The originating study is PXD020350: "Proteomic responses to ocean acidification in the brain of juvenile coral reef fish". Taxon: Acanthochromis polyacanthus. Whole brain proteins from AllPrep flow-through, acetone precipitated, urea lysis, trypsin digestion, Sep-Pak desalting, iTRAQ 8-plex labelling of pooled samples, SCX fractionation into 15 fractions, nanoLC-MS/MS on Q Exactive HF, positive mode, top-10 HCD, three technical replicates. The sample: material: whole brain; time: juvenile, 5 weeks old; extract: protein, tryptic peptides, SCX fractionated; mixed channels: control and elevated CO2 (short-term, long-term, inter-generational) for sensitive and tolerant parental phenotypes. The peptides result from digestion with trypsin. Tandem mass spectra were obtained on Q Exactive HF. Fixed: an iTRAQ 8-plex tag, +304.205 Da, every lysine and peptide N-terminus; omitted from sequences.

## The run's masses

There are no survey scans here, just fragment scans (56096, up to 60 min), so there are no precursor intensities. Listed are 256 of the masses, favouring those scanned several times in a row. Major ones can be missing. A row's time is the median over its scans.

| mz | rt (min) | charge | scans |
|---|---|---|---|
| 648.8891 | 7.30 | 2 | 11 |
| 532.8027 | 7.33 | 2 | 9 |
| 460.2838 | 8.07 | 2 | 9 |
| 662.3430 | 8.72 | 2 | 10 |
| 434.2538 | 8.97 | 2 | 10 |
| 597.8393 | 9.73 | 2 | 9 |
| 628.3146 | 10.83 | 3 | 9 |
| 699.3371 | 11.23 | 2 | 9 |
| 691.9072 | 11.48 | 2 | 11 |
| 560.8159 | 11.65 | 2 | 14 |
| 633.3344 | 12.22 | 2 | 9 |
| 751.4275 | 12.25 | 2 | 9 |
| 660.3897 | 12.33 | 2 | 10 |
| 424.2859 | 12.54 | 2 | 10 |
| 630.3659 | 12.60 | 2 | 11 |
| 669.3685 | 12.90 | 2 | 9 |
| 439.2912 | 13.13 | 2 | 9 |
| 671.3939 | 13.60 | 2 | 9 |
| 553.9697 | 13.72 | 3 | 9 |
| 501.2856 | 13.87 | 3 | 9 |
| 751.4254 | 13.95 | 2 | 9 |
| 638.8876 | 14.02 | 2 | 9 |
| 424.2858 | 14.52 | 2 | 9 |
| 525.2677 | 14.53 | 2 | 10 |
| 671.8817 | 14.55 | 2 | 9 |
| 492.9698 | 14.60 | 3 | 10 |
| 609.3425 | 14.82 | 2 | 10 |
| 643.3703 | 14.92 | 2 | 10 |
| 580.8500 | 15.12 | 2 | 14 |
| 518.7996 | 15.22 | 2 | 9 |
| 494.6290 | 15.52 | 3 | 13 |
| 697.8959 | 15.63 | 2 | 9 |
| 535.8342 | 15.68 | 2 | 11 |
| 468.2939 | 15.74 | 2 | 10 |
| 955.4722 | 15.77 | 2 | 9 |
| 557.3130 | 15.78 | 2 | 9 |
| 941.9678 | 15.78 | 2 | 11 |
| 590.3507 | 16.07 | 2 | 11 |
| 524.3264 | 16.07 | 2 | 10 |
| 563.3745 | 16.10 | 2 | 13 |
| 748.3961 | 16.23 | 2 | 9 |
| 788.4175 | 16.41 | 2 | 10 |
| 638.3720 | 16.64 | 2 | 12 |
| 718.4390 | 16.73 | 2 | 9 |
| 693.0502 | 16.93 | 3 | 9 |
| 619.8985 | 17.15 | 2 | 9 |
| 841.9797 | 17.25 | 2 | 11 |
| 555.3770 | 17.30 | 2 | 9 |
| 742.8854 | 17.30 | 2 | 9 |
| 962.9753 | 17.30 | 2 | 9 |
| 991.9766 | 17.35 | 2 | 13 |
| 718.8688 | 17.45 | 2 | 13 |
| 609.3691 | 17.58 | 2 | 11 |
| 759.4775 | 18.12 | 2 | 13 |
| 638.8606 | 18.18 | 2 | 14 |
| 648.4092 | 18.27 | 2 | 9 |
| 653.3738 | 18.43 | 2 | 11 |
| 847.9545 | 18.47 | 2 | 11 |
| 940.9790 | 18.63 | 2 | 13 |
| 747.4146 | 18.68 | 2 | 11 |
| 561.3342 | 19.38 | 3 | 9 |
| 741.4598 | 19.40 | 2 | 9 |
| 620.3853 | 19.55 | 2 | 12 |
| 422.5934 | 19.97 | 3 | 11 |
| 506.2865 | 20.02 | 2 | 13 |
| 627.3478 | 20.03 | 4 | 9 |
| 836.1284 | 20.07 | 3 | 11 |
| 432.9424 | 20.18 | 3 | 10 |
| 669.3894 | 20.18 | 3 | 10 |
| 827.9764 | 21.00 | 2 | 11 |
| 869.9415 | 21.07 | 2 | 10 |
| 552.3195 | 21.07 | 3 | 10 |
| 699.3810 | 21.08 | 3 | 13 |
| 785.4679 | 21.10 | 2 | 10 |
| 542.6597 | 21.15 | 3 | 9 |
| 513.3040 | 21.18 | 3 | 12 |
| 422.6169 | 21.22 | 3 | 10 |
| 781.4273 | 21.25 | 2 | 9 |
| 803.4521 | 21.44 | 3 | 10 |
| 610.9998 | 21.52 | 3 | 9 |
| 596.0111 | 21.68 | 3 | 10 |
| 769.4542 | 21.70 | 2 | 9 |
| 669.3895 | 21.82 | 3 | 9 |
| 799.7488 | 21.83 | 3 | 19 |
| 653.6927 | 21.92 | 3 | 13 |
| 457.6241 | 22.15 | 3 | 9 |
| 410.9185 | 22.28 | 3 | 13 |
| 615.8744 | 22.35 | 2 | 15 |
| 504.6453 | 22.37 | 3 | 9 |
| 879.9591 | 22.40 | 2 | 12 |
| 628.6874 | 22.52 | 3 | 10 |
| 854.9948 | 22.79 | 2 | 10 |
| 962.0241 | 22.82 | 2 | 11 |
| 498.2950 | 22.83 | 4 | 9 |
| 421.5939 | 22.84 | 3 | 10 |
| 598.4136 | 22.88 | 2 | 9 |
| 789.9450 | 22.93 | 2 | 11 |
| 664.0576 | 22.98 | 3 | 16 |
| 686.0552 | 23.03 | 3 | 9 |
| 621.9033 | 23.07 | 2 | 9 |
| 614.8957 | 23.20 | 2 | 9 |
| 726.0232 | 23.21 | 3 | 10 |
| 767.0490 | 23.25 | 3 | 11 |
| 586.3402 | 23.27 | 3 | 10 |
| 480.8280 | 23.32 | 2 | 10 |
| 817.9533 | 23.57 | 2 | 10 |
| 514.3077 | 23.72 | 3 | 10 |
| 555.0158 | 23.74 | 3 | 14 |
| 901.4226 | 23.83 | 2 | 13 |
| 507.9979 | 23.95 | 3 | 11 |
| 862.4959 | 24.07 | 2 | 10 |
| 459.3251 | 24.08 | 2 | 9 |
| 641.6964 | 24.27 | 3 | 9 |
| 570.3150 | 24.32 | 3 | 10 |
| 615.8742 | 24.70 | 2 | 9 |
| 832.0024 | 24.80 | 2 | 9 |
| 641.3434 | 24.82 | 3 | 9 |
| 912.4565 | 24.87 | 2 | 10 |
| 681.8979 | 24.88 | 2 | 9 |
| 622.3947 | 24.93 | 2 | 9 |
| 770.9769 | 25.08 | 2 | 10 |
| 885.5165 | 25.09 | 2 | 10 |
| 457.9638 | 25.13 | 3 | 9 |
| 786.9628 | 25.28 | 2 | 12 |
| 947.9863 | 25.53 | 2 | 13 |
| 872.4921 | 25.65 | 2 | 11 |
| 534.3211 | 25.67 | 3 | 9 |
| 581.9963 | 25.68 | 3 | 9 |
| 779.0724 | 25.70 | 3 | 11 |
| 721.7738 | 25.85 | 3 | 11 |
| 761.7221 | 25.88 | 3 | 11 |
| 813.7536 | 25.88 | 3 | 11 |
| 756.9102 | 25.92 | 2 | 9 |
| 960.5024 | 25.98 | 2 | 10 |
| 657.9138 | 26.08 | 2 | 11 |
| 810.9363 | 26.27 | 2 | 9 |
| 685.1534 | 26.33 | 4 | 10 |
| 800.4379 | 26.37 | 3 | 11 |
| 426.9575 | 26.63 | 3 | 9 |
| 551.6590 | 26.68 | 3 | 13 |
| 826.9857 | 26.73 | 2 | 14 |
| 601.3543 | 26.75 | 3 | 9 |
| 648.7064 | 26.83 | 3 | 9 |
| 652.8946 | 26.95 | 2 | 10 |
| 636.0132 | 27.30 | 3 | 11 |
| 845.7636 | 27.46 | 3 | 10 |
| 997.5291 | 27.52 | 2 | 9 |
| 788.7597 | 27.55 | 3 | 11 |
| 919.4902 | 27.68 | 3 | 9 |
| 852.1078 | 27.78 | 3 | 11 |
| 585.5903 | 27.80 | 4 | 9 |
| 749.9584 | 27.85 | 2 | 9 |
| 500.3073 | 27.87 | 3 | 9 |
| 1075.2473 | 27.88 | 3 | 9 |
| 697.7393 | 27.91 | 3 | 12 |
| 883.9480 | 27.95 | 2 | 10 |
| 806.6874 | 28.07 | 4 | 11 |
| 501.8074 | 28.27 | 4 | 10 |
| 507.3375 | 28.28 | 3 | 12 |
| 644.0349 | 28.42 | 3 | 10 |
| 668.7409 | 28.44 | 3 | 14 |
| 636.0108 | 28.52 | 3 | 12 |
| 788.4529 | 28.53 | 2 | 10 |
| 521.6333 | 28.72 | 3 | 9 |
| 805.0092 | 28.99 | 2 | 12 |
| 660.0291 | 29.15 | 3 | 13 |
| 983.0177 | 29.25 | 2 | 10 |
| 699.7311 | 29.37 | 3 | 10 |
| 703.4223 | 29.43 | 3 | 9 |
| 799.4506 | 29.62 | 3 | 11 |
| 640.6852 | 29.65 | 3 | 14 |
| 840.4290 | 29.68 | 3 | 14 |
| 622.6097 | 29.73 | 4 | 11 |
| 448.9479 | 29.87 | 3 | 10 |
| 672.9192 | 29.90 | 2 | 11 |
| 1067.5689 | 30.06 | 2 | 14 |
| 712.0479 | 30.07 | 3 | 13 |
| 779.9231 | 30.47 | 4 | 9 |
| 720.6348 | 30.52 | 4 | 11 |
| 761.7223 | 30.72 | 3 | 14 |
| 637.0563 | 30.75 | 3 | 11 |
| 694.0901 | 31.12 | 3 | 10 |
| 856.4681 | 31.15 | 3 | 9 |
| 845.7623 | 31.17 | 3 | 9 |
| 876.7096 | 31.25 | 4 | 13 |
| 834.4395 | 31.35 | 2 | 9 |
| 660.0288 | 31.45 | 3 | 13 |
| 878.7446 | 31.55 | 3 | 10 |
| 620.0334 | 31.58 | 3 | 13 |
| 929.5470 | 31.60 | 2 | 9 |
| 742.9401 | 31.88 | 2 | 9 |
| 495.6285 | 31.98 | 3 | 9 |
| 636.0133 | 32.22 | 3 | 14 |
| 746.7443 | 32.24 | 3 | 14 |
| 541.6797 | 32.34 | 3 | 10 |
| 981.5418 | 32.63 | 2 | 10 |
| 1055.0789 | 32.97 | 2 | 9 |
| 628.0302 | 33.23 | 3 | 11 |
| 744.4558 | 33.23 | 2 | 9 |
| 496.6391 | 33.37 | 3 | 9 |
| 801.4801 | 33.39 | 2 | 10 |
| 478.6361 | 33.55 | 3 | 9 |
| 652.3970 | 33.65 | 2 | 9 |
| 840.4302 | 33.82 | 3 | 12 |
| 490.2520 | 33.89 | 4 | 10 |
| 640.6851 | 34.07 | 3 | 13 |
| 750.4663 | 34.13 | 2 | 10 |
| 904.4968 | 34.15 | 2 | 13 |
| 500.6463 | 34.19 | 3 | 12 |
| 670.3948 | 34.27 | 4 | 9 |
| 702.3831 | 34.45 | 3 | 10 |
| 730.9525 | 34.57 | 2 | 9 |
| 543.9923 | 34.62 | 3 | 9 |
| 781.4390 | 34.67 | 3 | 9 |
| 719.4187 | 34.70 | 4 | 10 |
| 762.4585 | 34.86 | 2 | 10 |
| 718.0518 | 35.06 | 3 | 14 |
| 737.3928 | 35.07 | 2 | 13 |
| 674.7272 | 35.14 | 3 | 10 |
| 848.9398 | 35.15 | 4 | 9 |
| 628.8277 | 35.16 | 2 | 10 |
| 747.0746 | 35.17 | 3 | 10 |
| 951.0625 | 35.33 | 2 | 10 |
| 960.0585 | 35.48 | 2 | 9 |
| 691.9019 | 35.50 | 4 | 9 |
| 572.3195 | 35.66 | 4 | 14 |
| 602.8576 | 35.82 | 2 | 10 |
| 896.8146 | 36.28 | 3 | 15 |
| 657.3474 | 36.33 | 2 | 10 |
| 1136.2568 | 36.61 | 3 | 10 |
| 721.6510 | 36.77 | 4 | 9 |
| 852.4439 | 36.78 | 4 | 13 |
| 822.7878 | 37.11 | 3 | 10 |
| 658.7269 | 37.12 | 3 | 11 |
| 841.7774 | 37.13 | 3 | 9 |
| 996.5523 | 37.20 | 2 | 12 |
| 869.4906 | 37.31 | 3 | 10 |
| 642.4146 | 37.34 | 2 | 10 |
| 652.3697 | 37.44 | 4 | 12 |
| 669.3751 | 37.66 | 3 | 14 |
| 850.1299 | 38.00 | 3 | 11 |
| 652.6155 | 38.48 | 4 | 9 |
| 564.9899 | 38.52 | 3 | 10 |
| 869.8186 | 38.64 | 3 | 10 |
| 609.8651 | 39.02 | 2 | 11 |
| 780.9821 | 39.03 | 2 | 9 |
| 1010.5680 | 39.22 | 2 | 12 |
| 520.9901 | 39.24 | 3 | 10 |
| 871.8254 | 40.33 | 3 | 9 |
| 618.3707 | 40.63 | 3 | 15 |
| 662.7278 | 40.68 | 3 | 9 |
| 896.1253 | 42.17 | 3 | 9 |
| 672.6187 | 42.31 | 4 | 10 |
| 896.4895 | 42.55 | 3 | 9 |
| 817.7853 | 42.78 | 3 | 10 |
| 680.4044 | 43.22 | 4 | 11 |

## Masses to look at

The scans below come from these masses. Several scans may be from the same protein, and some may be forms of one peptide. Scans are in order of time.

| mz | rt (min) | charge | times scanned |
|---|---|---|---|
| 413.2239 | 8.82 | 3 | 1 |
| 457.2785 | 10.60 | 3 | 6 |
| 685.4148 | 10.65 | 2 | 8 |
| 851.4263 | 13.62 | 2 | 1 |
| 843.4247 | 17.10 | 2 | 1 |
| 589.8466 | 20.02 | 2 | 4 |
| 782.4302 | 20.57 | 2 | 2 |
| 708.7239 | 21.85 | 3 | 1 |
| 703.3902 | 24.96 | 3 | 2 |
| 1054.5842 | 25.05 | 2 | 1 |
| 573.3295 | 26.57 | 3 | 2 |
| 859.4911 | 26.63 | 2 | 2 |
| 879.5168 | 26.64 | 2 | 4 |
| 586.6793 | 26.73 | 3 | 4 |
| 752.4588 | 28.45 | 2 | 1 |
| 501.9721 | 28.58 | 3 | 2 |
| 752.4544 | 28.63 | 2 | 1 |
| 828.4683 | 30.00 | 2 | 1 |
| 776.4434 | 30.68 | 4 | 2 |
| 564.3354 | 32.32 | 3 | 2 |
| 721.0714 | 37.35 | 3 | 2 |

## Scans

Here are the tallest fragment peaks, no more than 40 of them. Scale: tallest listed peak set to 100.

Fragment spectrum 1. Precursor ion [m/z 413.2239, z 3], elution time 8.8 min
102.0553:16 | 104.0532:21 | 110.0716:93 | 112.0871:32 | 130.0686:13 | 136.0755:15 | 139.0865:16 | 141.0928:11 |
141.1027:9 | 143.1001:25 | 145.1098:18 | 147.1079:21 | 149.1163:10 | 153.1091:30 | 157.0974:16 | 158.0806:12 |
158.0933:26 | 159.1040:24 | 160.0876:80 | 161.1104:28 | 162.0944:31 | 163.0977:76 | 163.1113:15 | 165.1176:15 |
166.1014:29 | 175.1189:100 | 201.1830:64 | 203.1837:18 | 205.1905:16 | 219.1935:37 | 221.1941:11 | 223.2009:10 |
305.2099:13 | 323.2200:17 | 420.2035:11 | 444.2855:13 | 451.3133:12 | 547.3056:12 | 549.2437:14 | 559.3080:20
Peak annotations: 175.1189 y(1) | 420.2035 y(3) | 549.2437 y(4) | 158.0933 y(1)-NH3 | 559.3080 b(2)-NH3 | 102.0553 imm E | 104.0532 imm M | 112.0871 imm R-NH3 | 305.2099 intact tag
Best hit: RDLEMNR [toss-up]
Source protein: NDRG family member 4 (A0A3Q1EHH9), if the peptide is right

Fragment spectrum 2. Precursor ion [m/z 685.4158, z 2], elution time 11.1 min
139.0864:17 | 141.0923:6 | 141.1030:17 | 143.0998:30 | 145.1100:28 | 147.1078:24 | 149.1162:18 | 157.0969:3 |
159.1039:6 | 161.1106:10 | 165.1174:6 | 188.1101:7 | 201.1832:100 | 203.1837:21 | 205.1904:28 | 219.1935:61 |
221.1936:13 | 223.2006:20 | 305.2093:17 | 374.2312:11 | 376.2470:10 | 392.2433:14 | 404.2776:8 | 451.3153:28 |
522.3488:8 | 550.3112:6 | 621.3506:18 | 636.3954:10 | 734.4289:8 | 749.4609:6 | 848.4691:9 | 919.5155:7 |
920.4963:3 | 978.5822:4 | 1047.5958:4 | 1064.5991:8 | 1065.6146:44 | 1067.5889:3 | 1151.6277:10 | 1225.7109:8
Peak annotations: 451.3153 y(1) | 522.3488 y(2) | 636.3954 y(3) | 978.5822 y(7) | 392.2433 b(1) | 550.3112 b(3) | 621.3506 b(4) | 734.4289 b(5) | 848.4691 b(6) | 919.5155 b(7) | 305.2093 intact tag
Best hit: SGTAINAK [near certain]
Source protein: NDRG family member 4 (A0A3Q1EHH9)

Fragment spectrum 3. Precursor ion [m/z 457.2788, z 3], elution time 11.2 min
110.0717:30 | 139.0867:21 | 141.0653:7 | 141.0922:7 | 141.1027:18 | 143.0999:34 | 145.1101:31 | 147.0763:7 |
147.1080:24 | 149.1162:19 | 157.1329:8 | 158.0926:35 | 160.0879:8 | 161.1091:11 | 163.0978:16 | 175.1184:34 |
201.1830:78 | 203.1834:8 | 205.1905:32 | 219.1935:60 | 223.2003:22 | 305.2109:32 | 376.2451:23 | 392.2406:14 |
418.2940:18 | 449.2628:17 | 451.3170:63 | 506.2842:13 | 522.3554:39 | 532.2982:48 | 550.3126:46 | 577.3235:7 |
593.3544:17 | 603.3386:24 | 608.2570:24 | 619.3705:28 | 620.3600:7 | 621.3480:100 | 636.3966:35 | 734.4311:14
Same neutral mass as scan 2, at another charge and at about the same time. Recurring here: that scan's b(1), b(3), b(4), b(5), y(1), y(2) and y(3).
Peak annotations: 451.3170 y(1) | 522.3554 y(2) | 636.3966 y(3) | 392.2406 b(1) | 449.2628 b(2) | 550.3126 b(3) | 621.3480 b(4) | 734.4311 b(5) | 619.3705 y(3)-NH3 | 532.2982 b(3)-H2O | 603.3386 b(4)-H2O | 593.3544 a(4) | 305.2109 intact tag
Best hit: SGTAINAK [near certain]
Source protein: NDRG family member 4 (A0A3Q1EHH9)

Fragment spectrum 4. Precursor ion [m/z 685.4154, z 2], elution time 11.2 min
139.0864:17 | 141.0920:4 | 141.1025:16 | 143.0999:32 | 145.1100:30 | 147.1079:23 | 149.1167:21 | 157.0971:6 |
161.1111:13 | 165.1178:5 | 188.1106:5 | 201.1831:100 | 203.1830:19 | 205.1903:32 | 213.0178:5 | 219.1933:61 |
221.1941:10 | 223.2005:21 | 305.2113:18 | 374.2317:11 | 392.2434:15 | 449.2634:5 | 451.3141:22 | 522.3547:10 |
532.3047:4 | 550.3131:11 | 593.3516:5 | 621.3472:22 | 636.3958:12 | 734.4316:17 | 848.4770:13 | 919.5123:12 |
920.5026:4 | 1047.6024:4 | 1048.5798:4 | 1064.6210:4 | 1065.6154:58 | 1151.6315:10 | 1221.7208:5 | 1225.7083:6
Same precursor as scan 2 and at about the same time. The peaks in common include that scan's b(3), b(4), b(5), b(6), b(7), y(1), y(2) and y(3).
Peak annotations: 451.3141 y(1) | 522.3547 y(2) | 636.3958 y(3) | 392.2434 b(1) | 449.2634 b(2) | 550.3131 b(3) | 621.3472 b(4) | 734.4316 b(5) | 848.4770 b(6) | 919.5123 b(7) | 532.3047 b(3)-H2O | 593.3516 a(4) | 305.2113 intact tag
Best hit: SGTAINAK [near certain]
Source protein: NDRG family member 4 (A0A3Q1EHH9)

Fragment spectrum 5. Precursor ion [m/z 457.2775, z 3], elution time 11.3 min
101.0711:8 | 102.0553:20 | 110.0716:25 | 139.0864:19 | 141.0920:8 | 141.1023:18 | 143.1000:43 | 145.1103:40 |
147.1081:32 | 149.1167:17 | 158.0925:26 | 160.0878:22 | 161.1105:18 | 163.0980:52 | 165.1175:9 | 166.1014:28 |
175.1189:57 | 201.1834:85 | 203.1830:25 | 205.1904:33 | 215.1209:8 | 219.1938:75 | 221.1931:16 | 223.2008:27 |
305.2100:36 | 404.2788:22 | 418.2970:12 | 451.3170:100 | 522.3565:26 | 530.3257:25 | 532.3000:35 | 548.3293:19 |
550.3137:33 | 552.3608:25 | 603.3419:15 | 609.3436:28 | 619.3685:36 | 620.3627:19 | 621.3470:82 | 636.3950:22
The same precursor as scan 3 and at about the same time. The peaks in common include scan 3's b(3), b(4), y(1), y(2) and y(3).
Peak annotations: 451.3170 y(1) | 522.3565 y(2) | 636.3950 y(3) | 550.3137 b(3) | 621.3470 b(4) | 619.3685 y(3)-NH3 | 532.3000 b(3)-H2O | 603.3419 b(4)-H2O | 305.2100 intact tag
Best hit: SGTAINAK [near certain]
Source protein: NDRG family member 4 (A0A3Q1EHH9)

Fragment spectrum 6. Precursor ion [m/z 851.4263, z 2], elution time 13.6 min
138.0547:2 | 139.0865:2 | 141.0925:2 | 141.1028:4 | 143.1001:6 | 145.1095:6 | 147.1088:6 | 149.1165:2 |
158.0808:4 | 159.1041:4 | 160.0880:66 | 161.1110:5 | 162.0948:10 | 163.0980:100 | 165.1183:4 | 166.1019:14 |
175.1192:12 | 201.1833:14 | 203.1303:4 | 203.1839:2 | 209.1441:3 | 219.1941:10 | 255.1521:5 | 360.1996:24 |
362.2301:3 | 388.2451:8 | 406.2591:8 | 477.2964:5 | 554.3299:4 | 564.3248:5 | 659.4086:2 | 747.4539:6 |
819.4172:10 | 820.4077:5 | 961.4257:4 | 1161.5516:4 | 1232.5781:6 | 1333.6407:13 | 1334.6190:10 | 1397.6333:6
Peak annotations: 175.1192 y(1) | 360.1996 y(3) | 406.2591 b(1) | 477.2964 b(2) | 564.3248 b(3) | 961.4257 y(10)-CH4SO | 1161.5516 y(12)-CH4SO | 1232.5781 y(13)-CH4SO | 659.4086 b(4)-H2O | 819.4172 prec-CH4SO++
Best hit: TASLTSAGSM[Oxidation]DGQR [very likely]
Source protein: NDRG family member 4 (A0A3Q1EHH9)

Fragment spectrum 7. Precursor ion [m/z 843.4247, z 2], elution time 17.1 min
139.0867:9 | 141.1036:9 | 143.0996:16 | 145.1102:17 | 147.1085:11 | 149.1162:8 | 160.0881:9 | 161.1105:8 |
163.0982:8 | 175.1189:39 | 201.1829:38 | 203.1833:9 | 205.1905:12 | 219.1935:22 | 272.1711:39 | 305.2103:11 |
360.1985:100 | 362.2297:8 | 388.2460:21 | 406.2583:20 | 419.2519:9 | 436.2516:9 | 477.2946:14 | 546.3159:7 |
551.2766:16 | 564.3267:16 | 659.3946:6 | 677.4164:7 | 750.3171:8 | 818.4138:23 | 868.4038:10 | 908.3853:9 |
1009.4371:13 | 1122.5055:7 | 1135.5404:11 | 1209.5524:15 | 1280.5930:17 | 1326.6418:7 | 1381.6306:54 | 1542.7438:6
Relative to scan 6, the neutral mass is about 16.00 Da lighter. The peaks in common include scan 6's b(1), b(2), b(3), y(1) and y(3).
Peak annotations: 175.1189 y(1) | 360.1985 y(3) | 750.3171 y(7) | 908.3853 y(9) | 1009.4371 y(10) | 1122.5055 y(11) | 1209.5524 y(12) | 1280.5930 y(13) | 406.2583 b(1) | 477.2946 b(2) | 564.3267 b(3) | 677.4164 b(4) | 1326.6418 b(11) | 546.3159 b(3)-H2O | 659.3946 b(4)-H2O | 305.2103 intact tag
Best hit: TASLTSAGSMDGQR [near certain]
Source protein: NDRG family member 4 (A0A3Q1EHH9)

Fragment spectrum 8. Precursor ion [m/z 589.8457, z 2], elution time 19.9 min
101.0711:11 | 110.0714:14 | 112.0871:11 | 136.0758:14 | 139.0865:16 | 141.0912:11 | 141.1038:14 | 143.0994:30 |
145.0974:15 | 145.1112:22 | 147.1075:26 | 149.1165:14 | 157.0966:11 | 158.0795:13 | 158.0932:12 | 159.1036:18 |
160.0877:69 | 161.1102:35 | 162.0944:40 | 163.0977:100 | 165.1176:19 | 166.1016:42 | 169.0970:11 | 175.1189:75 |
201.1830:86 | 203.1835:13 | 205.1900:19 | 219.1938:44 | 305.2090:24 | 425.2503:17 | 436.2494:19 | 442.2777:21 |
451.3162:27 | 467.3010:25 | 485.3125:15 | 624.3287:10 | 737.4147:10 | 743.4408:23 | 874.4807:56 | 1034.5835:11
Peak annotations: 175.1189 y(1) | 442.2777 y(4) | 743.4408 y(7) | 436.2494 b(1) | 624.3287 b(3) | 737.4147 b(4) | 158.0932 y(1)-NH3 | 425.2503 y(4)-NH3 | 112.0871 imm R-NH3
Best hit: MTSIPAVR [near certain]
Source protein: glutathione transferase (A0A3Q1ECN0)

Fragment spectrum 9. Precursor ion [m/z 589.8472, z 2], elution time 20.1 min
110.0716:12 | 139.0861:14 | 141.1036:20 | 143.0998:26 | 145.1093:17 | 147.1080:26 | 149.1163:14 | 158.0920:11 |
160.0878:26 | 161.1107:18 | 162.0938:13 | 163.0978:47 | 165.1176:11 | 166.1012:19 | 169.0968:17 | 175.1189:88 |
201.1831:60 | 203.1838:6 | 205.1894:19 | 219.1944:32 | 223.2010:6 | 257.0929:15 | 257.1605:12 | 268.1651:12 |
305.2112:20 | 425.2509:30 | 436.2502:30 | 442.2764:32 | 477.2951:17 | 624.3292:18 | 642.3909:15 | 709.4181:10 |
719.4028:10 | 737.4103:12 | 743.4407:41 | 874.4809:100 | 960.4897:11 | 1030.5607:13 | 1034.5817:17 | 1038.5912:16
Same precursor as scan 8 and at about the same time. The peaks in common include scan 8's b(1), b(3), b(4), y(1), y(4) and y(7).
Peak annotations: 175.1189 y(1) | 442.2764 y(4) | 642.3909 y(6) | 743.4407 y(7) | 436.2502 b(1) | 624.3292 b(3) | 737.4103 b(4) | 158.0920 y(1)-NH3 | 257.1605 y(2)-NH3 | 425.2509 y(4)-NH3 | 719.4028 b(4)-H2O | 709.4181 a(4) | 268.1651 internal PAV | 305.2112 intact tag
Best hit: MTSIPAVR [near certain]
Source protein: glutathione transferase (A0A3Q1ECN0)

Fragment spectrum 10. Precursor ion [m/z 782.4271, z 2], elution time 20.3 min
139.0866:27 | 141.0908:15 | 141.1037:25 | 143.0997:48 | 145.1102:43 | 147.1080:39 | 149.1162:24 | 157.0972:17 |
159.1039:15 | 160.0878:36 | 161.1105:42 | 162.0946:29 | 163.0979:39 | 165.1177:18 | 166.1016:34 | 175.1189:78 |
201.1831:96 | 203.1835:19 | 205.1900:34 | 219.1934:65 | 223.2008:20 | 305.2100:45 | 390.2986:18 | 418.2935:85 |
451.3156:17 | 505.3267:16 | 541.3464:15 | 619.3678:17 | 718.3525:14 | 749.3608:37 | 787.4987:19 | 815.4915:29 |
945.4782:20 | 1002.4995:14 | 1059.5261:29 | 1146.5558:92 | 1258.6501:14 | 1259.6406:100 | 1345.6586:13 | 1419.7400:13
Peak annotations: 175.1189 y(1) | 749.3608 y(7) | 945.4782 y(9) | 1002.4995 y(10) | 1059.5261 y(11) | 1146.5558 y(12) | 418.2935 b(1) | 505.3267 b(2) | 619.3678 b(4) | 815.4915 b(6) | 390.2986 a(1) | 787.4987 a(6) | 305.2100 intact tag
Best hit: LSGGPVPSASMTR [near certain]
Source protein: NDRG family member 4 (A0A3Q1EHH9)

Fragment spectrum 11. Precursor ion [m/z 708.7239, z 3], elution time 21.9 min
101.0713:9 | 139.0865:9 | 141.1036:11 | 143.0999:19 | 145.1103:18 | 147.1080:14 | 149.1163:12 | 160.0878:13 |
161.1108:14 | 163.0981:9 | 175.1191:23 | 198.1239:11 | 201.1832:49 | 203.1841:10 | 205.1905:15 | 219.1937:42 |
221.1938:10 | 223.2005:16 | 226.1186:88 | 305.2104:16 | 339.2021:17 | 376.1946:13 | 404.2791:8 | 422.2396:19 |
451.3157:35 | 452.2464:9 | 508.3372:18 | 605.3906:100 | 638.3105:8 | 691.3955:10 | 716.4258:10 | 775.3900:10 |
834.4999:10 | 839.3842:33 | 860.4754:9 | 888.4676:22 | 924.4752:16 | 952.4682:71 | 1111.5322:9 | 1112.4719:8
Peak annotations: 451.3157 y(1) | 508.3372 y(2) | 605.3906 y(3) | 834.4999 y(5) | 452.2464 b(1) | 638.3105 b(3) | 839.3842 b(6) | 952.4682 b(7) | 716.4258 y(4)-NH3 | 775.3900 b(6)-CH4SO | 888.4676 b(7)-CH4SO | 924.4752 a(7) | 339.2021 internal LPQ | 101.0713 imm Q | 305.2104 intact tag
Best hit: M[Oxidation]ADSGGLPQLTQPGK [near certain]
Source protein: NDRG family member 4 (A0A3Q1EHH9)

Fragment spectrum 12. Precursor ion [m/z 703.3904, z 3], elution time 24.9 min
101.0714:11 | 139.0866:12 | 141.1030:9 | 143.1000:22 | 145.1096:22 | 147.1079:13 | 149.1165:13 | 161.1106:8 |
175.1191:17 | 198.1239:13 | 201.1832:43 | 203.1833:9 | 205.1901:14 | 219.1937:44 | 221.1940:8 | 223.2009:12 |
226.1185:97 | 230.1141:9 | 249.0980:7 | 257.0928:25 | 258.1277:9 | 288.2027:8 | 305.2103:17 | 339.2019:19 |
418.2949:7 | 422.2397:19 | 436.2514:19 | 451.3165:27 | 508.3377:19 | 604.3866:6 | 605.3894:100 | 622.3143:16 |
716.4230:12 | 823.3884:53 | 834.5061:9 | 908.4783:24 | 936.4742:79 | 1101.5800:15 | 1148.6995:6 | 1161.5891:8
Compared with scan 11, the neutral mass is about 16.00 Da lighter. Recurring here: scan 11's y(1), y(2) and y(3). Shifted by that mass: that scan's b(1) to 436.2514, b(3) to 622.3143, b(6) to 823.3884, b(7) to 936.4742.
Peak annotations: 451.3165 y(1) | 508.3377 y(2) | 605.3894 y(3) | 436.2514 b(1) | 622.3143 b(3) | 823.3884 b(6) | 936.4742 b(7) | 1161.5891 b(9) | 716.4230 y(4)-NH3 | 908.4783 a(7) | 339.2019 internal LPQ | 101.0714 imm Q | 305.2103 intact tag
Best hit: MADSGGLPQLTQPGK [near certain]
Source protein: NDRG family member 4 (A0A3Q1EHH9)

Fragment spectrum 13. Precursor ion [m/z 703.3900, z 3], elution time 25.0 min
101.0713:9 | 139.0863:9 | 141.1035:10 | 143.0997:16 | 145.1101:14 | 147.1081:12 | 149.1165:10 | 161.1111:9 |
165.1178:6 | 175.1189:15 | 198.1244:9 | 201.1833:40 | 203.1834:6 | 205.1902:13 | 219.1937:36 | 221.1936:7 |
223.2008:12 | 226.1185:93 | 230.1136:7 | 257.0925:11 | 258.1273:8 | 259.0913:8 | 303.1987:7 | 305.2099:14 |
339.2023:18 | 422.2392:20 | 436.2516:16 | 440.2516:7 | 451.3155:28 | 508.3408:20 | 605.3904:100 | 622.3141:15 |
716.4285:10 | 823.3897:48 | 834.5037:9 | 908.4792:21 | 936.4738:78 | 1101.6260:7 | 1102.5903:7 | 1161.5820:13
Same precursor as scan 12 and at about the same time. The peaks in common include scan 12's b(1), b(3), b(6), b(7), b(9), y(1), y(2) and y(3).
Peak annotations: 451.3155 y(1) | 508.3408 y(2) | 605.3904 y(3) | 303.1987 y(3)++ | 834.5037 y(5) | 436.2516 b(1) | 622.3141 b(3) | 823.3897 b(6) | 936.4738 b(7) | 1161.5820 b(9) | 716.4285 y(4)-NH3 | 908.4792 a(7) | 198.1244 internal PQ-CO | 226.1185 internal PQ | 230.1136 internal TQ | 339.2023 internal LPQ | 440.2516 internal PQLT | 101.0713 imm Q | 305.2099 intact tag
Best hit: MADSGGLPQLTQPGK [near certain]
Source protein: NDRG family member 4 (A0A3Q1EHH9)

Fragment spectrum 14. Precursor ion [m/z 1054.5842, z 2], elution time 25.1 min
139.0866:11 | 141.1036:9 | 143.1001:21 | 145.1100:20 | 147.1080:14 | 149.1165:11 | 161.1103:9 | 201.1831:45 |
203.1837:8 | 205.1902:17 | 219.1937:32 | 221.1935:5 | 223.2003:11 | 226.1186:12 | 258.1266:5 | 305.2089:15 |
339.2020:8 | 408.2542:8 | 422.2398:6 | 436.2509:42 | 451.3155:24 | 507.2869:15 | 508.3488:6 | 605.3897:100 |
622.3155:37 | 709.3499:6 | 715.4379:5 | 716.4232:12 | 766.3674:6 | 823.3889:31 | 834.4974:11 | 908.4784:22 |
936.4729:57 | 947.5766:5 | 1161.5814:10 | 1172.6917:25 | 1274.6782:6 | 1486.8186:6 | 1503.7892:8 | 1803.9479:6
The same neutral mass as scan 12, in a different charge state and at about the same time. Recurring here: scan 12's b(1), b(3), b(6), b(7), b(9), y(1) and y(3).
Peak annotations: 451.3155 y(1) | 605.3897 y(3) | 834.4974 y(5) | 947.5766 y(6) | 1172.6917 y(8) | 436.2509 b(1) | 507.2869 b(2) | 622.3155 b(3) | 709.3499 b(4) | 766.3674 b(5) | 823.3889 b(6) | 936.4729 b(7) | 1161.5814 b(9) | 1274.6782 b(10) | 1503.7892 b(12) | 715.4379 y(4)-H2O | 716.4232 y(4)-NH3 | 408.2542 a(1) | 908.4784 a(7) | 226.1186 internal PQ | 339.2020 internal LPQ | 305.2089 intact tag
Best hit: MADSGGLPQLTQPGK [near certain]
Source protein: NDRG family member 4 (A0A3Q1EHH9)

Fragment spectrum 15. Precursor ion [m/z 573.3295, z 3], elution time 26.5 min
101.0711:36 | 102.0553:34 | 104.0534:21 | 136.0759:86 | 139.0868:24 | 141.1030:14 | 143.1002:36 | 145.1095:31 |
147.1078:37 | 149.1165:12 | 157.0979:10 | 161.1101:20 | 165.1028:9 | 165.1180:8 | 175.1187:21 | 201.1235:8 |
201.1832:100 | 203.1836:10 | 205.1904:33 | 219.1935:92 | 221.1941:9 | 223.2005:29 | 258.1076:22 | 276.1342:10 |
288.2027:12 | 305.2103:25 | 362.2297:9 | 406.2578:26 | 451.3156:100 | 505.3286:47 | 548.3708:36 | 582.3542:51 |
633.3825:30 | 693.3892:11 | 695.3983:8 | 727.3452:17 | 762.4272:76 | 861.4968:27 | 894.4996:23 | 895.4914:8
Peak annotations: 451.3156 y(1) | 582.3542 y(2) | 406.2578 b(1) | 505.3286 b(2) | 633.3825 b(3) | 762.4272 b(4) | 861.4968 b(5) | 693.3892 y(3)-NH3 | 101.0711 imm Q | 102.0553 imm E | 104.0534 imm M | 305.2103 intact tag
Best hit: TVQEVFQMK [near certain]
Source protein: glutathione transferase (A0A3Q1ECN0)

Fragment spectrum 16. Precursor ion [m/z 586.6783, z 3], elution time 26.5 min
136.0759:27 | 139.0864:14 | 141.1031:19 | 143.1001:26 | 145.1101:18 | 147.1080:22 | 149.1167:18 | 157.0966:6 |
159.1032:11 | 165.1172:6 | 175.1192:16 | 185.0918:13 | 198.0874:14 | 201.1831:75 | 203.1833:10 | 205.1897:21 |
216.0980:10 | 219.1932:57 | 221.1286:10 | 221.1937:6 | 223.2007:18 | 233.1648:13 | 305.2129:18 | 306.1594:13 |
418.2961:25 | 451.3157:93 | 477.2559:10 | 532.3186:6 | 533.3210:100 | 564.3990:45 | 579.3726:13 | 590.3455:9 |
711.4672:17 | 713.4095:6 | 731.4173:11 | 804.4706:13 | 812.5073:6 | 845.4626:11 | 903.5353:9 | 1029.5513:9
Peak annotations: 451.3157 y(1) | 564.3990 y(2) | 711.4672 y(3) | 812.5073 y(4) | 418.2961 b(1) | 533.3210 b(2) | 731.4173 b(4) | 845.4626 b(5) | 713.4095 b(4)-H2O | 1029.5513 b(7)-H2O | 305.2129 intact tag
Best hit: LDPTNTTFLK [near certain]
Source protein: NDRG family member 4 (A0A3Q1EHH9)

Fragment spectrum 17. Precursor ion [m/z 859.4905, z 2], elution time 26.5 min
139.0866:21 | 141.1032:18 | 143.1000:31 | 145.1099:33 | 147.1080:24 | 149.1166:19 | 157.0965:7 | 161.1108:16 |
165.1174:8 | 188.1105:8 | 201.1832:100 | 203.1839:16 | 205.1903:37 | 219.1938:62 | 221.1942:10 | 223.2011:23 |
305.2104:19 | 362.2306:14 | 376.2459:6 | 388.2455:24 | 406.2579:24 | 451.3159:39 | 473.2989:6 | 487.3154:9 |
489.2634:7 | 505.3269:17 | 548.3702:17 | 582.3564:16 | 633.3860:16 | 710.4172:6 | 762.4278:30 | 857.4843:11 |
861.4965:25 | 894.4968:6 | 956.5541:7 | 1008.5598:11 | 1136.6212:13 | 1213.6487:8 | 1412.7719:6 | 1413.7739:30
Same neutral mass as scan 15, at another charge and at about the same time. Recurring here: that scan's b(1), b(2), b(3), b(4), b(5), y(1) and y(2).
Peak annotations: 451.3159 y(1) | 582.3564 y(2) | 710.4172 y(3) | 857.4843 y(4) | 956.5541 y(5) | 1213.6487 y(7) | 406.2579 b(1) | 505.3269 b(2) | 633.3860 b(3) | 762.4278 b(4) | 861.4965 b(5) | 1008.5598 b(6) | 1136.6212 b(7) | 487.3154 b(2)-H2O | 305.2104 intact tag
Best hit: TVQEVFQMK [near certain]
Source protein: glutathione transferase (A0A3Q1ECN0)

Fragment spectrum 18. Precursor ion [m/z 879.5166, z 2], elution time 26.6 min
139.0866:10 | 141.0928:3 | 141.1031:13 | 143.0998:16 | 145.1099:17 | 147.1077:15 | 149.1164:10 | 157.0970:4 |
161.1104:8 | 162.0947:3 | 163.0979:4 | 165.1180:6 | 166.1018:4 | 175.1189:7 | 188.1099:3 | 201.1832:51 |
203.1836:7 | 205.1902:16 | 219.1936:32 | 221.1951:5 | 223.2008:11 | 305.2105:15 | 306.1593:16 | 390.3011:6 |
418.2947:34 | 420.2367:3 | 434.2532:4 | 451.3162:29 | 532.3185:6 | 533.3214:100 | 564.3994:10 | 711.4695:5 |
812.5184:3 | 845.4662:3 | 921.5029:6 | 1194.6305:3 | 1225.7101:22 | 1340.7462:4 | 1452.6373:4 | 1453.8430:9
The same neutral mass as scan 16, in a different charge state and at about the same time. Shared peaks include that scan's b(1), b(2), b(5), y(1), y(2), y(3) and y(4).
Peak annotations: 451.3162 y(1) | 564.3994 y(2) | 711.4695 y(3) | 812.5184 y(4) | 1225.7101 y(8) | 1340.7462 y(9) | 418.2947 b(1) | 533.3214 b(2) | 845.4662 b(5) | 1194.6305 b(8) | 390.3011 a(1) | 305.2105 intact tag
Best hit: LDPTNTTFLK [near certain]
Source protein: NDRG family member 4 (A0A3Q1EHH9)

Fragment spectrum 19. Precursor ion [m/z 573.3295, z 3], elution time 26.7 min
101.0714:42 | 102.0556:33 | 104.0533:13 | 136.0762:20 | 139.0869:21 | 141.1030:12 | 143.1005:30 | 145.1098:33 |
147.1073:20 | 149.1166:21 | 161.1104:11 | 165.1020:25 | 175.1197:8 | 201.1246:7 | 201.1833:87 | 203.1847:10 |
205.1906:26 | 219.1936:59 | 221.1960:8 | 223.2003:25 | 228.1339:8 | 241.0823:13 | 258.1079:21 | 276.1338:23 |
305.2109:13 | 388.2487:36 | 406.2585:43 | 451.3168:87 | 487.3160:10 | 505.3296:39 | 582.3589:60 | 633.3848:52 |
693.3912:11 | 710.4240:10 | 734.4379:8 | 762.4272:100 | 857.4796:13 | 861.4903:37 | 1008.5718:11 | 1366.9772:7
Same precursor as scan 15 and at about the same time. The peaks in common include scan 15's b(1), b(2), b(3), b(4), b(5), y(1) and y(2).
Peak annotations: 451.3168 y(1) | 582.3589 y(2) | 710.4240 y(3) | 857.4796 y(4) | 406.2585 b(1) | 505.3296 b(2) | 633.3848 b(3) | 762.4272 b(4) | 861.4903 b(5) | 1008.5718 b(6) | 693.3912 y(3)-NH3 | 487.3160 b(2)-H2O | 734.4379 a(4) | 228.1339 internal VQ | 258.1079 internal QE | 276.1338 internal FQ | 101.0714 imm Q | 102.0556 imm E | 104.0533 imm M | 305.2109 intact tag
Best hit: TVQEVFQMK [near certain]
Source protein: glutathione transferase (A0A3Q1ECN0)

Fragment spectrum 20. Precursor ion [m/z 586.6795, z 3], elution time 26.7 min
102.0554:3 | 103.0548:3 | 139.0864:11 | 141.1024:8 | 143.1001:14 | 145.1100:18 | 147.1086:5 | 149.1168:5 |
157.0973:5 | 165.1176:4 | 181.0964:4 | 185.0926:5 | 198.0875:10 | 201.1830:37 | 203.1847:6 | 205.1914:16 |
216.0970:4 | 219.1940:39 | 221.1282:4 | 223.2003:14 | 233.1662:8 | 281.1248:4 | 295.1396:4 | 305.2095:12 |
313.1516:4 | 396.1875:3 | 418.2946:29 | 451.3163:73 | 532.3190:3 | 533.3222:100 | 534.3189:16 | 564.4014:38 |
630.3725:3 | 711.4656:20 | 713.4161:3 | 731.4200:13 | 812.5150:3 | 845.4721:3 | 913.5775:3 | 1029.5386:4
The same neutral mass as scan 18, at another charge and at about the same time. Shared peaks include scan 18's b(1), b(2), b(5), y(1), y(2), y(3) and y(4).
Peak annotations: 451.3163 y(1) | 564.4014 y(2) | 711.4656 y(3) | 812.5150 y(4) | 418.2946 b(1) | 533.3222 b(2) | 630.3725 b(3) | 731.4200 b(4) | 845.4721 b(5) | 713.4161 b(4)-H2O | 1029.5386 b(7)-H2O | 198.0875 internal TN-H2O | 216.0970 internal TN | 295.1396 internal PTN-H2O | 313.1516 internal PTN | 305.2095 intact tag
Best hit: LDPTNTTFLK [near certain]
Source protein: NDRG family member 4 (A0A3Q1EHH9)

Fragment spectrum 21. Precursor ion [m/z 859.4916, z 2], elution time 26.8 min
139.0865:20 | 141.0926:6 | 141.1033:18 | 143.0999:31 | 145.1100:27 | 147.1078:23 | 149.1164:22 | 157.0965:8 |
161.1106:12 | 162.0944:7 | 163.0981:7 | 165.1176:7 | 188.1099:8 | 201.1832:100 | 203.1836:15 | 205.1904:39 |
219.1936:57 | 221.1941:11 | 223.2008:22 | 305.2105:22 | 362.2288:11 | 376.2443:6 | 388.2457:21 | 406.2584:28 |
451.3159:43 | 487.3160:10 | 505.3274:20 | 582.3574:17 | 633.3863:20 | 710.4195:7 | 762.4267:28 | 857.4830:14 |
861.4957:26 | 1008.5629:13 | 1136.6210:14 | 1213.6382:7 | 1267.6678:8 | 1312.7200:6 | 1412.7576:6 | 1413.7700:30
Same neutral mass as scan 15, in a different charge state and at about the same time. Shared peaks include that scan's b(1), b(2), b(3), b(4), b(5), y(1) and y(2).
Peak annotations: 451.3159 y(1) | 582.3574 y(2) | 710.4195 y(3) | 857.4830 y(4) | 1312.7200 y(8) | 406.2584 b(1) | 505.3274 b(2) | 633.3863 b(3) | 762.4267 b(4) | 861.4957 b(5) | 1008.5629 b(6) | 1136.6210 b(7) | 1267.6678 b(8) | 487.3160 b(2)-H2O | 305.2105 intact tag
Best hit: TVQEVFQMK [near certain]
Source protein: glutathione transferase (A0A3Q1ECN0)

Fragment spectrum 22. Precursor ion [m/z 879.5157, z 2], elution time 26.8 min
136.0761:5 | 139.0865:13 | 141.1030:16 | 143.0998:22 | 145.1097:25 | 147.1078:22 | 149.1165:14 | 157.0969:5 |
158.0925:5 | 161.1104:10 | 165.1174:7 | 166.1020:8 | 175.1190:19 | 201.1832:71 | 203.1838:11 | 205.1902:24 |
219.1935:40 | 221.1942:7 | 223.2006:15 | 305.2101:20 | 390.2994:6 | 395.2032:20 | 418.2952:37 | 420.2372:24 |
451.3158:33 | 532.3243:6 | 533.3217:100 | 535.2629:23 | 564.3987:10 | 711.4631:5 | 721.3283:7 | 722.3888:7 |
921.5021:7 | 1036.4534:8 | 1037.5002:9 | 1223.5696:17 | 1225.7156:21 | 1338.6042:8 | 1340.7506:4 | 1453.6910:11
The same neutral mass as scan 20, in a different charge state and at about the same time. The peaks in common include that scan's b(1), b(2), y(1), y(2) and y(3).
Peak annotations: 451.3158 y(1) | 564.3987 y(2) | 711.4631 y(3) | 1225.7156 y(8) | 1340.7506 y(9) | 418.2952 b(1) | 533.3217 b(2) | 390.2994 a(1) | 305.2101 intact tag
Best hit: LDPTNTTFLK [near certain]
Source protein: NDRG family member 4 (A0A3Q1EHH9)

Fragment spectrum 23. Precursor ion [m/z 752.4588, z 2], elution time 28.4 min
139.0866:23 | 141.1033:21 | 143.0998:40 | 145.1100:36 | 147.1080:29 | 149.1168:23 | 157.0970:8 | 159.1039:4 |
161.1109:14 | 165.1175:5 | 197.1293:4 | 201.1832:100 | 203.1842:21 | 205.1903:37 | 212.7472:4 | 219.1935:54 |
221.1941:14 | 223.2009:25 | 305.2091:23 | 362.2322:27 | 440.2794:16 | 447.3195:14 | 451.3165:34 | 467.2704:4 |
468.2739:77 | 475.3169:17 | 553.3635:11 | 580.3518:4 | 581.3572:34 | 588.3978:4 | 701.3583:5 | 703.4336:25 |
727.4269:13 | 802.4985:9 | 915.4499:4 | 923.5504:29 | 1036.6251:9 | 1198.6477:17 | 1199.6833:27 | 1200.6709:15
Peak annotations: 451.3165 y(1) | 727.4269 y(3) | 923.5504 y(5) | 1036.6251 y(6) | 468.2739 b(1) | 581.3572 b(2) | 440.2794 a(1) | 553.3635 a(2) | 305.2091 intact tag
Best hit: YLPVFEK [very likely]
Source protein: glutathione transferase (A0A3Q1ECN0)

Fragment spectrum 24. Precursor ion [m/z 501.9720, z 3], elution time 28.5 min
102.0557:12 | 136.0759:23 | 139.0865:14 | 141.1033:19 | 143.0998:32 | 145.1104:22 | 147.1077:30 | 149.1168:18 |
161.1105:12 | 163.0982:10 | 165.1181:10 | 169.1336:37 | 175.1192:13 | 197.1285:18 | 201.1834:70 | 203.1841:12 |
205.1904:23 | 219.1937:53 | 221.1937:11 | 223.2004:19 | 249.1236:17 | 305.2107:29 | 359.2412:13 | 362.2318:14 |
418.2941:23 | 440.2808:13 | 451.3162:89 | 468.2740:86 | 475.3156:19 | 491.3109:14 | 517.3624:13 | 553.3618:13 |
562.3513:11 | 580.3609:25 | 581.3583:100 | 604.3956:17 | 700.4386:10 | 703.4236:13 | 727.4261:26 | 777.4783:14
The same neutral mass as scan 23, in a different charge state and at about the same time. The peaks in common include that scan's b(1), b(2), y(1) and y(3).
Peak annotations: 451.3162 y(1) | 580.3609 y(2) | 727.4261 y(3) | 468.2740 b(1) | 581.3583 b(2) | 777.4783 b(4) | 562.3513 y(2)-H2O | 440.2808 a(1) | 553.3618 a(2) | 102.0557 imm E | 136.0759 imm Y | 305.2107 intact tag
Best hit: YLPVFEK [near certain]
Source protein: glutathione transferase (A0A3Q1ECN0)

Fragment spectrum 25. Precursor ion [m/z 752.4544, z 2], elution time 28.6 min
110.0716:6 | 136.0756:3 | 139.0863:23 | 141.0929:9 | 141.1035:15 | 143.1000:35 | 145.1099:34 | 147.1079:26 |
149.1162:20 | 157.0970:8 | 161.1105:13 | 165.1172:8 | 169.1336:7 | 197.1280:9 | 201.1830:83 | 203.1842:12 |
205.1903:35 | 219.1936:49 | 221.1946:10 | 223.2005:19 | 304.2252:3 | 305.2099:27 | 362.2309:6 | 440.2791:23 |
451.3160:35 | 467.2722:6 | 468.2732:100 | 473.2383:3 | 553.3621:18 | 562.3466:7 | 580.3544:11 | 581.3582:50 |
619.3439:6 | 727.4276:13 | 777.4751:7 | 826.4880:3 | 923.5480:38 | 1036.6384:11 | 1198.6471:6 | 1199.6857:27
Same neutral mass as scan 24, at another charge and at about the same time. Recurring here: scan 24's b(1), b(2), b(4), y(1), y(2) and y(3).
Peak annotations: 451.3160 y(1) | 580.3544 y(2) | 727.4276 y(3) | 826.4880 y(4) | 923.5480 y(5) | 1036.6384 y(6) | 468.2732 b(1) | 581.3582 b(2) | 777.4751 b(4) | 562.3466 y(2)-H2O | 440.2791 a(1) | 553.3621 a(2) | 473.2383 internal PVFE | 136.0756 imm Y | 305.2099 intact tag
Best hit: YLPVFEK [near certain]
Source protein: glutathione transferase (A0A3Q1ECN0)

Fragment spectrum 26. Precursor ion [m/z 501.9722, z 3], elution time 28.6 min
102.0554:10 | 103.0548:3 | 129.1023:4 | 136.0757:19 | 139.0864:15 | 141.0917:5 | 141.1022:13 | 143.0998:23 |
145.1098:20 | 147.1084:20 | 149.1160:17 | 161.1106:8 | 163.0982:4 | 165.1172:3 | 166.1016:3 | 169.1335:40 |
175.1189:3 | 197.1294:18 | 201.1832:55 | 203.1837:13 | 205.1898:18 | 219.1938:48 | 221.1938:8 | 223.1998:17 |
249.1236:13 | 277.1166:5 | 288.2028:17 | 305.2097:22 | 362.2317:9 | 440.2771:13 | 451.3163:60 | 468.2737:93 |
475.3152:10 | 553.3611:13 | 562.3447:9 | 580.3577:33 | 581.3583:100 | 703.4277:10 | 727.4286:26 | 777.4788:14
Same neutral mass as scan 25, at another charge and at about the same time. The peaks in common include scan 25's b(1), b(2), b(4), y(1), y(2) and y(3).
Peak annotations: 451.3163 y(1) | 580.3577 y(2) | 727.4286 y(3) | 468.2737 b(1) | 581.3583 b(2) | 777.4788 b(4) | 562.3447 y(2)-H2O | 440.2771 a(1) | 553.3611 a(2) | 169.1335 internal PV-CO | 197.1294 internal PV | 249.1236 internal FE-CO | 277.1166 internal FE | 102.0554 imm E | 136.0757 imm Y | 305.2097 intact tag
Best hit: YLPVFEK [near certain]
Source protein: glutathione transferase (A0A3Q1ECN0)

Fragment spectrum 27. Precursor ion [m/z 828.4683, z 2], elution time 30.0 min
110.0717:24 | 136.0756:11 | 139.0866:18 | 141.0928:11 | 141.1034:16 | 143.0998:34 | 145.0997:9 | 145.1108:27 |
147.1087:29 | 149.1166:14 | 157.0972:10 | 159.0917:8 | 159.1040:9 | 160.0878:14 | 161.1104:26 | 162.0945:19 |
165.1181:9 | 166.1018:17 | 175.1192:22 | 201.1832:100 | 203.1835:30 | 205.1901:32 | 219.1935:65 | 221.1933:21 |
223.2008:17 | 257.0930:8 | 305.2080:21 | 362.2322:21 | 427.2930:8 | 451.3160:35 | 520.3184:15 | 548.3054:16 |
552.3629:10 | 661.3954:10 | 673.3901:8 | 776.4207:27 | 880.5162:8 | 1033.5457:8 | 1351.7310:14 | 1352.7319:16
Peak annotations: 451.3160 y(1) | 552.3629 y(2) | 880.5162 y(5) | 362.2322 b(1) | 548.3054 b(2) | 661.3954 b(3) | 776.4207 b(4) | 520.3184 a(2) | 159.0917 imm W
Best hit: GWIDWAATK [near certain]
Source protein: NDRG family member 4 (A0A3Q1EHH9)

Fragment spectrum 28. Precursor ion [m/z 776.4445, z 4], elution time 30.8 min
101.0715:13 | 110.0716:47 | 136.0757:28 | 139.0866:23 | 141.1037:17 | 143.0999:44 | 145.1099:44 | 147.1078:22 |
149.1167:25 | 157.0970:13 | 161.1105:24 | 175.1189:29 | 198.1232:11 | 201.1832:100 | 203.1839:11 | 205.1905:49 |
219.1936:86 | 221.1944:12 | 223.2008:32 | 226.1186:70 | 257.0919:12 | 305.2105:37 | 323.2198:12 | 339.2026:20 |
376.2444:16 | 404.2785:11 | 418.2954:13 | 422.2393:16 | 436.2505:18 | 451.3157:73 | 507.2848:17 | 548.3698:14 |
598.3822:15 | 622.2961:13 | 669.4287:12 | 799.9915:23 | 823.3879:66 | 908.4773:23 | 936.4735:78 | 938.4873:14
Peak annotations: 451.3157 y(1) | 598.3822 y(2) | 669.4287 y(3) | 799.9915 y(9)++ | 436.2505 b(1) | 507.2848 b(2) | 823.3879 b(6) | 936.4735 b(7) | 908.4773 a(7) | 339.2026 internal LPQ | 101.0715 imm Q | 305.2105 intact tag
Best hit: MADSGGLPQLTQPGKLTEAFK at M+1 [very likely]
Source protein: NDRG family member 4 (A0A3Q1EHH9)

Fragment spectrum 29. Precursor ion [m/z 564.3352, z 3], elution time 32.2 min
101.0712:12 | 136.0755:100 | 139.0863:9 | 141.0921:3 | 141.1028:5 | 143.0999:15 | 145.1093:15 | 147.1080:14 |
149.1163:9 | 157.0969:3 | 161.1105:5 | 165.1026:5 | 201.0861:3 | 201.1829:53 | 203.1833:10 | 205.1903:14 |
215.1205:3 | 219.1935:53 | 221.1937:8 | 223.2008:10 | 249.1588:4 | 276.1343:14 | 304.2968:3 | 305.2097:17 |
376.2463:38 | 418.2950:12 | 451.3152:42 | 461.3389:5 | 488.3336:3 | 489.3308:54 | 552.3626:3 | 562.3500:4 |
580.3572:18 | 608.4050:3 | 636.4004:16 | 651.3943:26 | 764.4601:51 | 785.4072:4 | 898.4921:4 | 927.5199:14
Peak annotations: 451.3152 y(1) | 580.3572 y(2) | 651.3943 y(3) | 376.2463 b(1) | 489.3308 b(2) | 636.4004 b(3) | 764.4601 b(4) | 927.5199 b(5) | 562.3500 y(2)-H2O | 461.3389 a(2) | 608.4050 a(3) | 201.0861 internal AE | 276.1343 internal FQ | 101.0712 imm Q | 136.0755 imm Y | 305.2097 intact tag
Best hit: AIFQYIAEK [near certain]
Source protein: glutathione transferase (A0A3Q1ECN0)

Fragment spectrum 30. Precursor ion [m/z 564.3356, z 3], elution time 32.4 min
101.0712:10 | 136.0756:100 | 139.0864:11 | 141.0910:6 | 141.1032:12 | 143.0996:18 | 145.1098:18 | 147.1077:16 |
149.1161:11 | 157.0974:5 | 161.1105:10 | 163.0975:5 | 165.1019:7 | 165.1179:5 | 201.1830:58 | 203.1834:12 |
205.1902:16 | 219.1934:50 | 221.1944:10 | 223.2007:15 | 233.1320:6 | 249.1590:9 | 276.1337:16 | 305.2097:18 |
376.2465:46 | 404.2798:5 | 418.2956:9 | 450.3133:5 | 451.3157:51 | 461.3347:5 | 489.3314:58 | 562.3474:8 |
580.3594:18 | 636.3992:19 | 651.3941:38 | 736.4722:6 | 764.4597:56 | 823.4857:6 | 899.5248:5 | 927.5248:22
The same precursor as scan 29 and at about the same time. Recurring here: that scan's b(1), b(2), b(3), b(4), b(5), y(1), y(2) and y(3).
Peak annotations: 451.3157 y(1) | 580.3594 y(2) | 651.3941 y(3) | 376.2465 b(1) | 489.3314 b(2) | 636.3992 b(3) | 764.4597 b(4) | 927.5248 b(5) | 562.3474 y(2)-H2O | 461.3347 a(2) | 899.5248 a(5) | 276.1337 internal FQ | 101.0712 imm Q | 136.0756 imm Y | 305.2097 intact tag
Best hit: AIFQYIAEK [near certain]
Source protein: glutathione transferase (A0A3Q1ECN0)

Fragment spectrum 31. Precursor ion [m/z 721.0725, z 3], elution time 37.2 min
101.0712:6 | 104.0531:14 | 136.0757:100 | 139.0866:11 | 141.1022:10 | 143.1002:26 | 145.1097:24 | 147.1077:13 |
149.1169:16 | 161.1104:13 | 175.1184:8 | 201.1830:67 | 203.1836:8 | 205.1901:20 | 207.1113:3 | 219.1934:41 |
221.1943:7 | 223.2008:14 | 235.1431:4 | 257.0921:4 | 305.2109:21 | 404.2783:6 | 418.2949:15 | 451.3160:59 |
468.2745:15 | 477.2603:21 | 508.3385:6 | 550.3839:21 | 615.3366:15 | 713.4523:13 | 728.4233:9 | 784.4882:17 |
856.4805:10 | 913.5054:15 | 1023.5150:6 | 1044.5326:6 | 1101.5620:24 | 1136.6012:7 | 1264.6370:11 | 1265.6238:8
Peak annotations: 451.3160 y(1) | 550.3839 y(2) | 713.4523 y(3) | 784.4882 y(4) | 468.2745 b(1) | 615.3366 b(2) | 728.4233 b(3) | 856.4805 b(4) | 913.5054 b(5) | 1044.5326 b(6) | 1101.5620 b(7) | 1264.6370 b(8) | 101.0712 imm Q | 104.0531 imm M | 136.0757 imm Y | 305.2109 intact tag
Best hit: YFLQGMGYIAYVK [near certain]
Source protein: NDRG family member 4 (A0A3Q1EHH9)

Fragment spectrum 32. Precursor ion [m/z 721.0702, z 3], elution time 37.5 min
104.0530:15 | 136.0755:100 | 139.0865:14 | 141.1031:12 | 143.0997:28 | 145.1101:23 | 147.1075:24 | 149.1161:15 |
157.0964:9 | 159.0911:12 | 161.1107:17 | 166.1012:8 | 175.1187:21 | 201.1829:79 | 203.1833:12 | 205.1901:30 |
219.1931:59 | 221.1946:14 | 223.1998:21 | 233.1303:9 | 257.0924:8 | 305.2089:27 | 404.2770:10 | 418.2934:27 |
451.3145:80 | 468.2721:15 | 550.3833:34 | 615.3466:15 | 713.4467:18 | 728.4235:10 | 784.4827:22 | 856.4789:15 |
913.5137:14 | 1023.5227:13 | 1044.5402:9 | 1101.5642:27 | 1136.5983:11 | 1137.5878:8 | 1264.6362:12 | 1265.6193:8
The same precursor as scan 31 and at about the same time. Shared peaks include that scan's b(5), b(6), b(7), b(8), y(1), y(2), y(3) and y(4).
Peak annotations: 451.3145 y(1) | 550.3833 y(2) | 713.4467 y(3) | 784.4827 y(4) | 468.2721 b(1) | 615.3466 b(2) | 728.4235 b(3) | 856.4789 b(4) | 913.5137 b(5) | 1044.5402 b(6) | 1101.5642 b(7) | 1264.6362 b(8) | 104.0530 imm M | 136.0755 imm Y | 305.2089 intact tag
Best hit: YFLQGMGYIAYVK [near certain]
Source protein: NDRG family member 4 (A0A3Q1EHH9)

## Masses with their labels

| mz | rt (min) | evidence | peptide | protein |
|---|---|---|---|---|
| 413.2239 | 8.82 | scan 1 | RDLEMNR (uncertain) | NDRG family member 4 (A0A3Q1EHH9), if the peptide is right |
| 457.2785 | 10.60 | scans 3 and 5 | SGTAINAK | NDRG family member 4 (A0A3Q1EHH9) |
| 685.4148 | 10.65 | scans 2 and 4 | SGTAINAK | NDRG family member 4 (A0A3Q1EHH9) |
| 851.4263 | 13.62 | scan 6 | TASLTSAGSM[Oxidation]DGQR | NDRG family member 4 (A0A3Q1EHH9) |
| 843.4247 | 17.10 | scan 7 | TASLTSAGSMDGQR | NDRG family member 4 (A0A3Q1EHH9) |
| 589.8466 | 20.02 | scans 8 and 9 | MTSIPAVR | glutathione transferase (A0A3Q1ECN0) |
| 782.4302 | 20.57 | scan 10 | LSGGPVPSASMTR | NDRG family member 4 (A0A3Q1EHH9) |
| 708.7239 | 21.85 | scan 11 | M[Oxidation]ADSGGLPQLTQPGK | NDRG family member 4 (A0A3Q1EHH9) |
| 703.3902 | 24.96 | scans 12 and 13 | MADSGGLPQLTQPGK | NDRG family member 4 (A0A3Q1EHH9) |
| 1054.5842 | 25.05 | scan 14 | MADSGGLPQLTQPGK | NDRG family member 4 (A0A3Q1EHH9) |
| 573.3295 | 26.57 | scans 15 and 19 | TVQEVFQMK | glutathione transferase (A0A3Q1ECN0) |
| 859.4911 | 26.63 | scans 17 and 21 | TVQEVFQMK | glutathione transferase (A0A3Q1ECN0) |
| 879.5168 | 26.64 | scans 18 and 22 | LDPTNTTFLK | NDRG family member 4 (A0A3Q1EHH9) |
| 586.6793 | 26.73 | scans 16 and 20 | LDPTNTTFLK | NDRG family member 4 (A0A3Q1EHH9) |
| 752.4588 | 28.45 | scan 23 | YLPVFEK | glutathione transferase (A0A3Q1ECN0) |
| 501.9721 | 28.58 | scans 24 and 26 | YLPVFEK | glutathione transferase (A0A3Q1ECN0) |
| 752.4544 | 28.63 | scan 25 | YLPVFEK | glutathione transferase (A0A3Q1ECN0) |
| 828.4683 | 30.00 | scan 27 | GWIDWAATK | NDRG family member 4 (A0A3Q1EHH9) |
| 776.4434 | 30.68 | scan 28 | MADSGGLPQLTQPGKLTEAFK at M+1 | NDRG family member 4 (A0A3Q1EHH9) |
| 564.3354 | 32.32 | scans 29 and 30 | AIFQYIAEK | glutathione transferase (A0A3Q1ECN0) |
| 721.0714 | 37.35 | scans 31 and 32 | YFLQGMGYIAYVK | NDRG family member 4 (A0A3Q1EHH9) |

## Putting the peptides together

- Scans 2, 3, 4, 5, 6, 7, 10, 11, 12, 13, 14, 16, 18, 20, 22, 27, 28, 31 and 32: 8 peptides of NDRG family member 4 (A0A3Q1EHH9). These scans cover residues 145-153, 216-223, 250-293, 297-309 and 315-328 of its 352 residues. Scan 1 may belong here too.
- Scans 8, 9, 15, 17, 19, 21, 23, 24, 25, 26, 29 and 30: 4 peptides of glutathione transferase (A0A3Q1ECN0). These scans cover residues 70-78, 130-136, 184-191 and 211-219 of its 222 residues.